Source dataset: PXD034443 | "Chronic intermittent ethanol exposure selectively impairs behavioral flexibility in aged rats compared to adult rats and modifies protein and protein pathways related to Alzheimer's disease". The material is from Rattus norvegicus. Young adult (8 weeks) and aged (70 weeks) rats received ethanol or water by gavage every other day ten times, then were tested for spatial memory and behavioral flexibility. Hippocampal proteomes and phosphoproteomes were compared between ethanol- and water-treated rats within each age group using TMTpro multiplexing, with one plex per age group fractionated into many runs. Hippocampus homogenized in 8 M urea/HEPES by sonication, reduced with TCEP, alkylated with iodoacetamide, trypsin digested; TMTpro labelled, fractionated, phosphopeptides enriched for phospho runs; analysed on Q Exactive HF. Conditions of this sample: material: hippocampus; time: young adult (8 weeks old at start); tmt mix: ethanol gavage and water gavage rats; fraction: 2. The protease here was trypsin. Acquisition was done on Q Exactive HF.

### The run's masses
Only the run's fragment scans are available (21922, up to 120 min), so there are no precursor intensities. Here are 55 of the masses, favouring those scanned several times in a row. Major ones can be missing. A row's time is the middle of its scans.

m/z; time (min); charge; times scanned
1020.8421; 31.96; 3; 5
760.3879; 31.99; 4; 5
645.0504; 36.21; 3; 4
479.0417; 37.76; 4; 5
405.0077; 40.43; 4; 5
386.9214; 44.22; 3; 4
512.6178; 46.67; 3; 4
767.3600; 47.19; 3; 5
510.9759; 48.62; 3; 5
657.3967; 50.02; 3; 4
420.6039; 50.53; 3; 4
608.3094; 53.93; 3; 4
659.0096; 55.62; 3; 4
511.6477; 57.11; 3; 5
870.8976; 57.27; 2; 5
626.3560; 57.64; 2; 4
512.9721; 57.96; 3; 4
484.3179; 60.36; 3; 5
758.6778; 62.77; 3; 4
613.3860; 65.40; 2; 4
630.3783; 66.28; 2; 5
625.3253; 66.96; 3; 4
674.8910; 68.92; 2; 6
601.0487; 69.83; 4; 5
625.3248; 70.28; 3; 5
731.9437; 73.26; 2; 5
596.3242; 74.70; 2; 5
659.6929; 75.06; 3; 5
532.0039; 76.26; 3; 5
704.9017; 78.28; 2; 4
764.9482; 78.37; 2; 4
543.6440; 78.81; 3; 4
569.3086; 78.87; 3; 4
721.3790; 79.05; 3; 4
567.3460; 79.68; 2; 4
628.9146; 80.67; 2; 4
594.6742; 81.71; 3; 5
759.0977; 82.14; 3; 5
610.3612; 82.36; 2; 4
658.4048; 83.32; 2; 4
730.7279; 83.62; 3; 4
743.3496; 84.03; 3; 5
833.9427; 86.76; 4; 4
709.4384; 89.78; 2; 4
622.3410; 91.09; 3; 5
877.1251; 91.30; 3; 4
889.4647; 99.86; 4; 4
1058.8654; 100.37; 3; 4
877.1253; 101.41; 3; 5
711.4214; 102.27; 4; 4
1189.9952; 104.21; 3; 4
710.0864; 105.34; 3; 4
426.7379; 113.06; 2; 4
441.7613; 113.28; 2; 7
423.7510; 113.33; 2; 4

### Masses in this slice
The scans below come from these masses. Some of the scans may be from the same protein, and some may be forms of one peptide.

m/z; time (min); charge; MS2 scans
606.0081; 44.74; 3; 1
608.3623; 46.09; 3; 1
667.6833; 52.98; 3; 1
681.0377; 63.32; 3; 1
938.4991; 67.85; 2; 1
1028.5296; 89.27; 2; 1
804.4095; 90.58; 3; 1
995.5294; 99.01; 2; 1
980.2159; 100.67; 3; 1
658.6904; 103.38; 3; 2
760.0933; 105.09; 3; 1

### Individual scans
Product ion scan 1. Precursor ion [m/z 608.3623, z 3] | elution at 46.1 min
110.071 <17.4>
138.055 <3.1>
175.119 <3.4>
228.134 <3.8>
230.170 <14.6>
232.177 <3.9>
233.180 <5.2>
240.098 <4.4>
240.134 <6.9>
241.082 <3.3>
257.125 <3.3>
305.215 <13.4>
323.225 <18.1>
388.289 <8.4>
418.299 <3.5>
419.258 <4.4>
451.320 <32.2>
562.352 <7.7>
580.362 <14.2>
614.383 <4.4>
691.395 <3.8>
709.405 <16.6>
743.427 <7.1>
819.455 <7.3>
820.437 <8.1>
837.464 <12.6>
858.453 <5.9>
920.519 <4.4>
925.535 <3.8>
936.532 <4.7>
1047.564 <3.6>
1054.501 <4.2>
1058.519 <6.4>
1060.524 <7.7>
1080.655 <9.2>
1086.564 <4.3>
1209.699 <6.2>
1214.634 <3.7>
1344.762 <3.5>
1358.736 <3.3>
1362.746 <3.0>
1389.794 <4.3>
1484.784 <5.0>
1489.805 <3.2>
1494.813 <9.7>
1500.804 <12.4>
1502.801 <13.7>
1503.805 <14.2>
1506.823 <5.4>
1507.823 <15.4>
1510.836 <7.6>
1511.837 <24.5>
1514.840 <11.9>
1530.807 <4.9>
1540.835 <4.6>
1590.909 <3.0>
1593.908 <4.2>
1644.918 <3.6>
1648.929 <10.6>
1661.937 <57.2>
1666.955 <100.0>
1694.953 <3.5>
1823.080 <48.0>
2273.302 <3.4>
Likeliest peptide: (tmtpro)-K(tmtpro)EVDEYK(tmtpro)
Conf.: 0.90
From: Dynamin-1 (Dnm1, P21575)
What each peak is: prec at 1823.08, y1 at 451.32, intact tag at 305.22, b4 at 1080.66, y3 at 743.43, b5 at 1209.70, y4 at 858.45, y2 at 614.38, y6 at 1086.56

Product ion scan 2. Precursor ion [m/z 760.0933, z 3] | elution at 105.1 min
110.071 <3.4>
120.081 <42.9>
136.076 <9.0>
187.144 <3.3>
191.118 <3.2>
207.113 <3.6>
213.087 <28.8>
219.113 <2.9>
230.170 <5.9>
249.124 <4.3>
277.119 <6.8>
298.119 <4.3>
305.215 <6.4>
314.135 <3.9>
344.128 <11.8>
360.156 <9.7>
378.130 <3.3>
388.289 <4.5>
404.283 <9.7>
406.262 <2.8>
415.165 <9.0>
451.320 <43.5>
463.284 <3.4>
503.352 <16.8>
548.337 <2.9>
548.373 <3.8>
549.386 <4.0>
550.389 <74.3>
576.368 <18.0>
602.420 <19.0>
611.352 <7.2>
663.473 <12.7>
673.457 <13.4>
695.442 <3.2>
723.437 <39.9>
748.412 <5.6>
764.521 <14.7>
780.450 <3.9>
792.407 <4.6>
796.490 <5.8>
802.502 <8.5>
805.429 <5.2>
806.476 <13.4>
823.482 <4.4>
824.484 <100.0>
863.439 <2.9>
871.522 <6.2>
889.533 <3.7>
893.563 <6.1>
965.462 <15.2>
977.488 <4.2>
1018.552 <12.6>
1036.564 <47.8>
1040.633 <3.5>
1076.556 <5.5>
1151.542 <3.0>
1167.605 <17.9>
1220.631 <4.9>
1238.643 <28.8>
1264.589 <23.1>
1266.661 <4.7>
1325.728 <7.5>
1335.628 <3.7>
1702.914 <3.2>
Likeliest peptide: (tmtpro)-TGLFTPDMAFETIVK(tmtpro)
Conf.: 0.99
From: a variant or close relative of Dynamin-1 (Dnm1, P21575)
What each peak is: b5 at 824.48, y2 at 550.39, b7 at 1036.56, y1 at 451.32, imm. F at 120.08, b4 at 723.44, b9 at 1238.64, int PD at 213.09, b3 at 576.37, b8 at 1167.61, y4 at 764.52, b5-H2O at 806.48, y3 at 663.47, b7-H2O at 1018.55, int PDM at 344.13, int PDMA at 415.17, int FE at 277.12, intact tag at 305.22, y5 at 893.56, a5 at 796.49, b9-H2O at 1220.63, int FT at 249.12, int TPD at 314.14, a3 at 548.37, y6 at 1040.63, b2 at 463.28, int AF-CO at 191.12, y12 at 1702.91, a4 at 695.44, int AF at 219.11, b1 at 406.26

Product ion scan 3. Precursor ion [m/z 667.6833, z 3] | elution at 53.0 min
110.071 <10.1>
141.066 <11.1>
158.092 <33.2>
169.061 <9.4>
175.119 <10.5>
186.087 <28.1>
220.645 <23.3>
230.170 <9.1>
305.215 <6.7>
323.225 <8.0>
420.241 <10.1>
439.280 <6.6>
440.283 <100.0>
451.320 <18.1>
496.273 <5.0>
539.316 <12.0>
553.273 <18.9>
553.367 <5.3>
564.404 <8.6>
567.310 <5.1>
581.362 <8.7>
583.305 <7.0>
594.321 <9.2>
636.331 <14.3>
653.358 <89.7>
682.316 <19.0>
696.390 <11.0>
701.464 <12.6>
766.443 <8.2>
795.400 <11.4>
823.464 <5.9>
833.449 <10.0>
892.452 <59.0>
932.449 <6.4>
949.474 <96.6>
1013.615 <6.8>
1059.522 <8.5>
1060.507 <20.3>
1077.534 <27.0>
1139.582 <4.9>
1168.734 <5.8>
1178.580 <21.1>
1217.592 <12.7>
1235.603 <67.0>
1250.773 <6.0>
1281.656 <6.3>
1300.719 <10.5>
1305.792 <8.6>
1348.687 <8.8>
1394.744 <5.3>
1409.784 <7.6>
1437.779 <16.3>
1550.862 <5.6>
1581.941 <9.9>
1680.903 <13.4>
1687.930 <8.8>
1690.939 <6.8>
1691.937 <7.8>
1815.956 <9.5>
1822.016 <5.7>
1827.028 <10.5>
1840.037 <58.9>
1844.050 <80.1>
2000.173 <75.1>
Likeliest peptide: (tmtpro)-NAYIGTQGPLENTYR
Conf.: 0.99
From: Tyrosine-protein phosphatase non-receptor type 9 (Ptpn9, Q641Z2)
What each peak is: y8 at 949.47, b3 at 653.36, y11 at 1235.60, y7 at 892.45, y1-NH3 at 158.09, int QG at 186.09, y9 at 1077.53, y10 at 1178.58, y9-NH3 at 1060.51, y5 at 682.32, y4 at 553.27, b3-NH3 at 636.33, y11-H2O at 1217.59, y6 at 795.40, y1 at 175.12, y12 at 1348.69, y9-H2O at 1059.52, b4 at 766.44, intact tag at 305.22, y8-NH3 at 932.45, b5 at 823.46

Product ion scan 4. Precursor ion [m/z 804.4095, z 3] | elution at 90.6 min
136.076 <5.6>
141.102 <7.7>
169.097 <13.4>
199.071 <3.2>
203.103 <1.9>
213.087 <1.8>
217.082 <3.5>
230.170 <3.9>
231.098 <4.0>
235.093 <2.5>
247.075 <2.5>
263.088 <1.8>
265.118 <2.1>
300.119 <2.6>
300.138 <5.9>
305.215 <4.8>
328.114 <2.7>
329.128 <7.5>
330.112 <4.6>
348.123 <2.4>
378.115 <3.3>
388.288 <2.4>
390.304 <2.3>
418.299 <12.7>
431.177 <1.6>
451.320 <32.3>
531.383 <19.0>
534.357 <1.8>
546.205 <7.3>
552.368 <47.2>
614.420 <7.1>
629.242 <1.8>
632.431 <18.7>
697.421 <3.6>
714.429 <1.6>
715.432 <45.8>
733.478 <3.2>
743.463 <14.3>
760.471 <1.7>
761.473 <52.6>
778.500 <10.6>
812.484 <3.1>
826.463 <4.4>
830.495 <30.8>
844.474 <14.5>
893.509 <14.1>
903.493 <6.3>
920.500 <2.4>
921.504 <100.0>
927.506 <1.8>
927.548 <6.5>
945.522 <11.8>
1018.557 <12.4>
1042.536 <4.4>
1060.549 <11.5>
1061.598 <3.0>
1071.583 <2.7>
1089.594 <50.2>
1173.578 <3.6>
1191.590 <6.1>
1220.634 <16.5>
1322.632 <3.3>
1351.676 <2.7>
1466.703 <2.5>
Likeliest peptide: (tmtpro)-LLTEC(cam)PAMMDTEYTK(tmtpro)
Conf.: 0.99
From: Exportin-2 (Cse1l, A0ABK0L107)
What each peak is: b5 at 921.50, b4 at 761.47, b7 at 1089.59, y2 at 552.37, y3 at 715.43, y1 at 451.32, b2 at 531.38, b3 at 632.43, b8 at 1220.63, y4 at 844.47, b4-H2O at 743.46, a5 at 893.51, int PA at 169.10, b1 at 418.30, b6 at 1018.56, y5 at 945.52, y6 at 1060.55, int PA-CO at 141.10, int C(cam)PA at 329.13, int PAMMD at 546.21, b3-H2O at 614.42, b5-H2O at 903.49, y7 at 1191.59, int PAM at 300.14, imm. Y at 136.08, intact tag at 305.22, int MDT-H2O at 330.11, y4-H2O at 826.46, y6-H2O at 1042.54, int TE at 231.10, y7-H2O at 1173.58, y3-H2O at 697.42, int DT at 217.08, y8 at 1322.63, int MMD at 378.12, a4 at 733.48, int DT-H2O at 199.07, a7 at 1061.60, b7-H2O at 1071.58, b9 at 1351.68, int MD at 247.08, b10 at 1466.70, int MM-CO at 235.09, int MDT at 348.12, a1 at 390.30, int YT at 265.12, int TE-CO at 203.10, int MM at 263.09, y5-H2O at 927.51, y2-H2O at 534.36, int TE-H2O at 213.09, int PAMM at 431.18

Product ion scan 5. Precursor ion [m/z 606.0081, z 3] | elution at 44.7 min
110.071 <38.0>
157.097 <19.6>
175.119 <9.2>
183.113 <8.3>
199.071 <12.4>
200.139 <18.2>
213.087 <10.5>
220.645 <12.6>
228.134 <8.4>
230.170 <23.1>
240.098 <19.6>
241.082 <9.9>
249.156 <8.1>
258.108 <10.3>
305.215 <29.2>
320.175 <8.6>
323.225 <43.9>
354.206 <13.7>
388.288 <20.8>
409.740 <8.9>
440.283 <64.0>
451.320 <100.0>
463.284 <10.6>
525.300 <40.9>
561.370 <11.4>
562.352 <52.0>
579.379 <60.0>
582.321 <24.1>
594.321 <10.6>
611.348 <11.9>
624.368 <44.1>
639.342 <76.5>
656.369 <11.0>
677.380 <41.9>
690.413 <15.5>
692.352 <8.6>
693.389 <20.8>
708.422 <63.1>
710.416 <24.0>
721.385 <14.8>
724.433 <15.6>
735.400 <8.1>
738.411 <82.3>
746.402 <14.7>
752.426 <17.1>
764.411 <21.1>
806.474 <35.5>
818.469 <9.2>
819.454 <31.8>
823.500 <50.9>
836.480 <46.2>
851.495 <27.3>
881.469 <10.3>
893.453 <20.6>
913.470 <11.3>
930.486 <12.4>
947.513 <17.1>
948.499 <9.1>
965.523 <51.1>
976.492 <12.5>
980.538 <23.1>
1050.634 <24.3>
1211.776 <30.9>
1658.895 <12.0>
Likeliest peptide: (tmtpro)-VGYNIEQEQK(tmtpro)
Conf.: 0.99
From: Actin-related protein 2 (Actr2, Q5M7U6)
What each peak is: y1 at 451.32, b4 at 738.41, y3 at 708.42, y2 at 579.38, y2-NH3 at 562.35, y5 at 965.52, a5 at 823.50, y4 at 836.48, b3 at 624.37, y4-NH3 at 819.45, intact tag at 305.22, b5 at 851.50, a4 at 710.42, b6 at 980.54, int EQ-H2O at 240.10, int NI-CO at 200.14, y5-H2O at 947.51, y3-H2O at 690.41, b4-NH3 at 721.39, y2-H2O at 561.37, int EQ at 258.11, y4-H2O at 818.47, y5-NH3 at 948.50, y4-H2O++ at 409.74, int NI at 228.13

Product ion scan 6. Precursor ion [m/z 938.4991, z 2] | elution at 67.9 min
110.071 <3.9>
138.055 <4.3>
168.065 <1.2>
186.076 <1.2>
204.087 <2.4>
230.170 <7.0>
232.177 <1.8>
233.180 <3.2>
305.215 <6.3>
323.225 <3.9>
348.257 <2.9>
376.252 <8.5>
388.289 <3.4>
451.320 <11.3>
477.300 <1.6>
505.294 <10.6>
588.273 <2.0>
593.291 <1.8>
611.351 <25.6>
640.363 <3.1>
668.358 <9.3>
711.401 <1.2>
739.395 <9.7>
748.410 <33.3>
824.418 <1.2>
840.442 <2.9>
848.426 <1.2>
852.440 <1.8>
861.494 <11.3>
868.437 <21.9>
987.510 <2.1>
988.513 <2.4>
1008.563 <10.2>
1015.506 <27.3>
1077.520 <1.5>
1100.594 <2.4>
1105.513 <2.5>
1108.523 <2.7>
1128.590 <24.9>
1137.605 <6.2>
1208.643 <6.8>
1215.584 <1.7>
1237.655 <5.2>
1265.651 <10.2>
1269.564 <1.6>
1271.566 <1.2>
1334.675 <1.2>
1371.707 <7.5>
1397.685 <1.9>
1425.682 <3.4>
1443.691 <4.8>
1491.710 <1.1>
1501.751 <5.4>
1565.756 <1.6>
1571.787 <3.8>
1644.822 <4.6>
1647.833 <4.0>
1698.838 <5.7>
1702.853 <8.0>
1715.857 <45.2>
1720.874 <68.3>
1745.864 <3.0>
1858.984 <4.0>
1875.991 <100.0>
Likeliest peptide: (tmtpro)-AEYAEFLHC(cam)K(tmtpro)
Conf.: 0.99
From: a variant or close relative of Dynamin-1 (Dnm1, P21575)
What each peak is: prec at 1875.99, y3 at 748.41, b6 at 1015.51, y2 at 611.35, b7 at 1128.59, b5 at 868.44, y1 at 451.32, y4 at 861.49, b2 at 505.29, b8 at 1265.65, y5 at 1008.56, b4 at 739.40, b3 at 668.36, b1 at 376.25, y8 at 1371.71, y7 at 1208.64, intact tag at 305.22, y6 at 1137.61, a8 at 1237.66, imm. H at 110.07, b9 at 1425.68, a3 at 640.36, a1 at 348.26, a5 at 840.44, a7 at 1100.59, a6 iso1 at 988.51, a6 at 987.51, a9 at 1397.69, a2 at 477.30, a4 at 711.40

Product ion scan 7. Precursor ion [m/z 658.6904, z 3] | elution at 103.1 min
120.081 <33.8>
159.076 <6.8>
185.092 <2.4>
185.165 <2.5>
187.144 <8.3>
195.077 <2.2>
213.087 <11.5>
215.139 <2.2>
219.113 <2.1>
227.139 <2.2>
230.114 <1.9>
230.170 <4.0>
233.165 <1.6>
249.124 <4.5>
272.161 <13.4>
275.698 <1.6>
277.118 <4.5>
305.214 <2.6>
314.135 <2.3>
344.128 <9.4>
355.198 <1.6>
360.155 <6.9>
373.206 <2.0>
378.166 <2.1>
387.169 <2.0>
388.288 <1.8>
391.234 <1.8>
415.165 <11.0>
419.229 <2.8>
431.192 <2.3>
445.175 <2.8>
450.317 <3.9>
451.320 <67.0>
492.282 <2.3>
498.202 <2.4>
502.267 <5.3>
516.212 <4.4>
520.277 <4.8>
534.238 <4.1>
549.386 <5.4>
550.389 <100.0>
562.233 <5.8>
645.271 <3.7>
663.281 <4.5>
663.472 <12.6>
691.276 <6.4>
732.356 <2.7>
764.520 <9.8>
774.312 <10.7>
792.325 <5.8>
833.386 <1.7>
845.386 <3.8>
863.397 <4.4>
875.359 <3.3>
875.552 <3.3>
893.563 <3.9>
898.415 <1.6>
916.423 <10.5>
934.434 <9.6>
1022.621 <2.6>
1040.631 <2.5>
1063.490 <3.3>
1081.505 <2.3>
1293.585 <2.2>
Relative to scan 2, this peptide measures about 304.21 Da lighter. The peaks in common include scan 2's y1, y2, y3, y4, y5 and y6. Shifted by that mass: that scan's b2 to 159.08, b3 to 272.16, b4 to 419.23, b5 to 520.28, b7 to 732.36.
Likeliest peptide: TGLFTPDMAFETIVK(tmtpro)
Conf.: 0.99
From: a variant or close relative of Dynamin-1 (Dnm1, P21575)
What each peak is: y2 at 550.39, y1 at 451.32, imm. F at 120.08, b3 at 272.16, y3 at 663.47, int PD at 213.09, int PDMA at 415.17, b9-H2O at 916.42, y4 at 764.52, b9 at 934.43, int PDM at 344.13, int TI-CO at 187.14, int FET-H2O at 360.16, b2 at 159.08, int PDMAFE at 691.28, int PDMAF at 562.23, b5-H2O at 502.27, b5 at 520.28, int FE at 277.12, int FT at 249.12, b8 at 863.40, y5 at 893.56, b8-H2O at 845.39, b10-H2O at 1063.49, y5-H2O at 875.55, int TPDM at 445.18, b4 at 419.23, b7 at 732.36, y6-H2O at 1022.62, intact tag at 305.21, y6 at 1040.63, int PD-CO at 185.09, a5 at 492.28, int TPD at 314.14, b10 at 1081.51, b12-H2O at 1293.59, int TI at 215.14, int FET at 378.17, int AF at 219.11, a4 at 391.23, y2++ at 275.70

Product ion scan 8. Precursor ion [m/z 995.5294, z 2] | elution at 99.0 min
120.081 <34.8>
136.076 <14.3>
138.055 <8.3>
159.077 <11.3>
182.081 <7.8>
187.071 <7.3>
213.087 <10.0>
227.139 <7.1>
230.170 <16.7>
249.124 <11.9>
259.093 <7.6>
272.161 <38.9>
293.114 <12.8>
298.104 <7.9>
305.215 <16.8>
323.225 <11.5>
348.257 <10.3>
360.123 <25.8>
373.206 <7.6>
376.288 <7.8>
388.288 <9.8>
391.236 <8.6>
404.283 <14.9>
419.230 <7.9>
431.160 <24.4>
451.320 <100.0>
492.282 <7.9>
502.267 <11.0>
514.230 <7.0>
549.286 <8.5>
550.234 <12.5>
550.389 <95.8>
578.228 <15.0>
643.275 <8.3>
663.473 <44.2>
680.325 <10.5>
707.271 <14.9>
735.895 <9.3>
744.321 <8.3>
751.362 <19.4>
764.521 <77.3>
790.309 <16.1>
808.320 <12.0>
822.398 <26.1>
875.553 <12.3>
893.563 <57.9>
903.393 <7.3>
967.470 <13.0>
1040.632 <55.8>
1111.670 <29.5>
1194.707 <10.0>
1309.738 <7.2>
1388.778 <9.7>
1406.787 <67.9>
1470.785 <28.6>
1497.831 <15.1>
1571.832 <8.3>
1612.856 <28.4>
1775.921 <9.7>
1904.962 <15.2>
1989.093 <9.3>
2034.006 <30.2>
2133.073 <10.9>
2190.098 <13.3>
Against scan 7, this peptide measures about 15.99 Da heavier. The peaks in common include scan 7's b3, b4, y1, y2, y3, y4, y5 and y6.
Likeliest peptide: TGLFTPDM(ox)AFETIVK(tmtpro)
Conf.: 0.95
From: a variant or close relative of Dynamin-1 (Dnm1, P21575)
What each peak is: y1 at 451.32, y2 at 550.39, y4 at 764.52, y10-CH4SO at 1406.79, y5 at 893.56, y6 at 1040.63, y3 at 663.47, b3 at 272.16, imm. F at 120.08, y7 at 1111.67, y10 at 1470.79, int PDM(ox) at 360.12, int PDM(ox)A at 431.16, intact tag at 305.22, int PDM(ox)AF at 578.23, int PDM(ox)AFE at 707.27, y5-H2O at 875.55, int FT at 249.12, b2 at 159.08, b5-H2O at 502.27, int PD at 213.09, y8-CH4SO at 1194.71, y10++ at 735.90, a4 at 391.24, y11 at 1571.83, b4 at 419.23, y9-CH4SO at 1309.74

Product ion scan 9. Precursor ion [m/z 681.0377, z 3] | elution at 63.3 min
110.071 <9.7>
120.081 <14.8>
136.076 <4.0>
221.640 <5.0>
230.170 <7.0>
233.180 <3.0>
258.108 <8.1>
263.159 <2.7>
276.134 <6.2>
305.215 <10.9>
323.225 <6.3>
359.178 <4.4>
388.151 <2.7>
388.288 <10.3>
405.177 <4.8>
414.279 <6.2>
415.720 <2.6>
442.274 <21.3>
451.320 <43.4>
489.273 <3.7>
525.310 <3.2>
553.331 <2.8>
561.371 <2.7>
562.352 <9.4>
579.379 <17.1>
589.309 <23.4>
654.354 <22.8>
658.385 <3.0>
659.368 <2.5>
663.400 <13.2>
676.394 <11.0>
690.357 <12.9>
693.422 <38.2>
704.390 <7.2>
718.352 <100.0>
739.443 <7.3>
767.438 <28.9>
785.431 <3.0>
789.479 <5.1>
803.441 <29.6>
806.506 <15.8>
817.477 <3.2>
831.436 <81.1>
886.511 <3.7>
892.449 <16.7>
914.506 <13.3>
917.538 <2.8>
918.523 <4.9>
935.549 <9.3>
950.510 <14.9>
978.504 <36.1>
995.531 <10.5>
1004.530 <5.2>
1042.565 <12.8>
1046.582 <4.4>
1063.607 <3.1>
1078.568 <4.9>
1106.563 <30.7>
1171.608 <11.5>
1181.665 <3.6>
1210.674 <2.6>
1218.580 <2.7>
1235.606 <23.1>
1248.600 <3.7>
Likeliest peptide: (tmtpro)-HM(ox)ELFQELNQK(tmtpro)
Conf.: 0.99
From: Adhesion G protein-coupled receptor B3 (Adgrb3, D4A831)
What each peak is: b3 at 718.35, b4 at 831.44, y1 at 451.32, y3 at 693.42, b5 at 978.50, b6 at 1106.56, a4 at 803.44, b4-CH4SO at 767.44, b2 at 589.31, b7 at 1235.61, b3-CH4SO at 654.35, b1 at 442.27, y2 at 579.38, y4 at 806.51, a5 at 950.51, imm. F at 120.08, b5-CH4SO at 914.51, a3 at 690.36, b6-CH4SO at 1042.57, b7-CH4SO at 1171.61, y3-NH3 at 676.39, intact tag at 305.22, imm. H at 110.07, y2-NH3 at 562.35, y5 at 935.55, int QE at 258.11, int FQ at 276.13, a1 at 414.28, y4-NH3 at 789.48, b1++ at 221.64, y5-NH3 at 918.52, a6 at 1078.57, int FQE at 405.18, y6-NH3 at 1046.58, b2-CH4SO at 525.31, y6 at 1063.61, y5-H2O at 917.54, b7-NH3 at 1218.58, y2-H2O at 561.37, y7 at 1210.67

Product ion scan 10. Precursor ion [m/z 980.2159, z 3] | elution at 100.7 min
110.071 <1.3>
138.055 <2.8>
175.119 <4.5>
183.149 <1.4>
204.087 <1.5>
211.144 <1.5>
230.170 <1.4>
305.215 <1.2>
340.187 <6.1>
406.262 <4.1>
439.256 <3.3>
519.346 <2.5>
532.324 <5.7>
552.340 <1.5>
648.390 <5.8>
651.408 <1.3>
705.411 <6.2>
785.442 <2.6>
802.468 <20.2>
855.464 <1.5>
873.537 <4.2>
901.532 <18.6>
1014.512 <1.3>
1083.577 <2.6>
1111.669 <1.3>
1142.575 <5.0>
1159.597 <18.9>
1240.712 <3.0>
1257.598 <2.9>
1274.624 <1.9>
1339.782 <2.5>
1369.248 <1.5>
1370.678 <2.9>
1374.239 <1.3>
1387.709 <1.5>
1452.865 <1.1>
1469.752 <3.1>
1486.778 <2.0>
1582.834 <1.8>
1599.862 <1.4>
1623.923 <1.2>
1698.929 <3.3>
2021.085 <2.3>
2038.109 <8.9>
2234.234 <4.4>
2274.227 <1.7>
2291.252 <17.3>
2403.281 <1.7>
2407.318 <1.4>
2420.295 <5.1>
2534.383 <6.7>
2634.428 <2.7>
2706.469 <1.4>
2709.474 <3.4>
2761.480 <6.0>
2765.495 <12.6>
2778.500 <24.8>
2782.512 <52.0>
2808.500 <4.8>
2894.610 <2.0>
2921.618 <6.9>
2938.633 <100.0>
Likeliest peptide: (tmtpro)-TLEGPVPLEVIVIDQNDNRPIFR
Conf.: 0.99
From: Cadherin-13 (Cdh13, F1M7X3)
What each peak is: prec at 2938.63, b5 at 802.47, y9 at 1159.60, b6 at 901.53, y20 at 2291.25, y17 at 2038.11, b4 at 705.41, int PLE at 340.19, b3 at 648.39, y4 at 532.32, y21 at 2420.30, y9-NH3 at 1142.58, y1 at 175.12, y19 at 2234.23, a6 at 873.54, b1 at 406.26, y14 at 1698.93, int VPLE at 439.26, y12-NH3 at 1469.75, b9 at 1240.71, y11-NH3 at 1370.68, y10-NH3 at 1257.60, y6-NH3 at 785.44, b2 at 519.35, b10 at 1339.78, y17-NH3 at 2021.09, y12 at 1486.78, y10 at 1274.62, y13-NH3 at 1582.83, y21-NH3 at 2403.28, y20-NH3 at 2274.23, y11 at 1387.71, int PLEVI at 552.34, b19 at 2407.32, y13 at 1599.86, b8 at 1111.67, y8-NH3 at 1014.51, int PLEVIV at 651.41, b22-NH3++ at 1374.24, intact tag at 305.22, b11 at 1452.87

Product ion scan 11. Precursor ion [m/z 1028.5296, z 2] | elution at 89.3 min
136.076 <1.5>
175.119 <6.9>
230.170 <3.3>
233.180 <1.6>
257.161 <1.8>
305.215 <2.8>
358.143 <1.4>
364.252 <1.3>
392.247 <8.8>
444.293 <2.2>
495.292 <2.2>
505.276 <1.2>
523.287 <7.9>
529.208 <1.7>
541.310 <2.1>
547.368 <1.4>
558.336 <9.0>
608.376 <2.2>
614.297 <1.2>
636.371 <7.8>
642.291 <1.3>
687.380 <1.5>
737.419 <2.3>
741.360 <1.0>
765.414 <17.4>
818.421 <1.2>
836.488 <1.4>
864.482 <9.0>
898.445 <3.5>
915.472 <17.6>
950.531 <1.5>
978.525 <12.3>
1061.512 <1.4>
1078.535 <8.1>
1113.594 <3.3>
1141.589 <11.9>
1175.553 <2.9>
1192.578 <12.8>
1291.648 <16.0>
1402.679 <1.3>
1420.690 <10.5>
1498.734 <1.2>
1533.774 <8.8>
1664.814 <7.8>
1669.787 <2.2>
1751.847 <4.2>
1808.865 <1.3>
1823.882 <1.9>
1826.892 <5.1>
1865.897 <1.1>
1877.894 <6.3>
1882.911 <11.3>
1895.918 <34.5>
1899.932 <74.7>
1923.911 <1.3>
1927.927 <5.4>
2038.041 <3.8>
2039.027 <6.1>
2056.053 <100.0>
Likeliest peptide: (tmtpro)-SMLEVNYPMENGIVR
Conf.: 0.99
From: Actin-related protein 2 (Actr2, Q5M7U6)
What each peak is: prec at 2056.05, y8 at 915.47, b4 at 765.41, y11 at 1291.65, y10 at 1192.58, b6 at 978.53, b7 at 1141.59, y12 at 1420.69, y5 at 558.34, b5 at 864.48, y13 at 1533.77, b1 at 392.25, y9 at 1078.54, b2 at 523.29, b3 at 636.37, y14 at 1664.81, y1 at 175.12, y8-NH3 at 898.45, a7 at 1113.59, y10-NH3 at 1175.55, intact tag at 305.22, a4 at 737.42, a2 at 495.29, b12 at 1669.79, a3 at 608.38, y4 at 444.29, y5-NH3 at 541.31, y2-NH3 at 257.16, int PMENG at 529.21, a6 at 950.53, imm. Y at 136.08, y6 at 687.38, int PME at 358.14, y9-NH3 at 1061.51, a5 at 836.49, y12-H2O at 1402.68, int PMENGI at 642.29, a1 at 364.25, b2-H2O at 505.28, b10 at 1498.73, y7 at 818.42

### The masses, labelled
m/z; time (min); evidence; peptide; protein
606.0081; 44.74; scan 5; (tmtpro)-VGYNIEQEQK(tmtpro); Actr2
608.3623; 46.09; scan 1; (tmtpro)-K(tmtpro)EVDEYK(tmtpro); Dnm1
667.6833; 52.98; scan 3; (tmtpro)-NAYIGTQGPLENTYR; Ptpn9
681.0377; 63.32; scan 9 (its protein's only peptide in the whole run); (tmtpro)-HM(ox)ELFQELNQK(tmtpro); Adgrb3 (rests on one peptide)
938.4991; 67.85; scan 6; (tmtpro)-AEYAEFLHC(cam)K(tmtpro); a variant or close relative of Dnm1
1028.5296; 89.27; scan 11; (tmtpro)-SMLEVNYPMENGIVR; Actr2
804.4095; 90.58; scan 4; (tmtpro)-LLTEC(cam)PAMMDTEYTK(tmtpro); Cse1l
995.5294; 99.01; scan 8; TGLFTPDM(ox)AFETIVK(tmtpro); a variant or close relative of Dnm1
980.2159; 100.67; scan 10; (tmtpro)-TLEGPVPLEVIVIDQNDNRPIFR; Cdh13
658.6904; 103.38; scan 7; TGLFTPDMAFETIVK(tmtpro); a variant or close relative of Dnm1
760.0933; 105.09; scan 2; (tmtpro)-TGLFTPDMAFETIVK(tmtpro); a variant or close relative of Dnm1

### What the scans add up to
- Scans 1, 2, 6, 7 and 8: 3 peptides of Dynamin-1 (Dnm1, P21575) or of its close relatives.
- Scans 5 and 11: 2 peptides of Actin-related protein 2 (Actr2, Q5M7U6). These scans cover residues 66-80 and 223-232 of its 394 residues.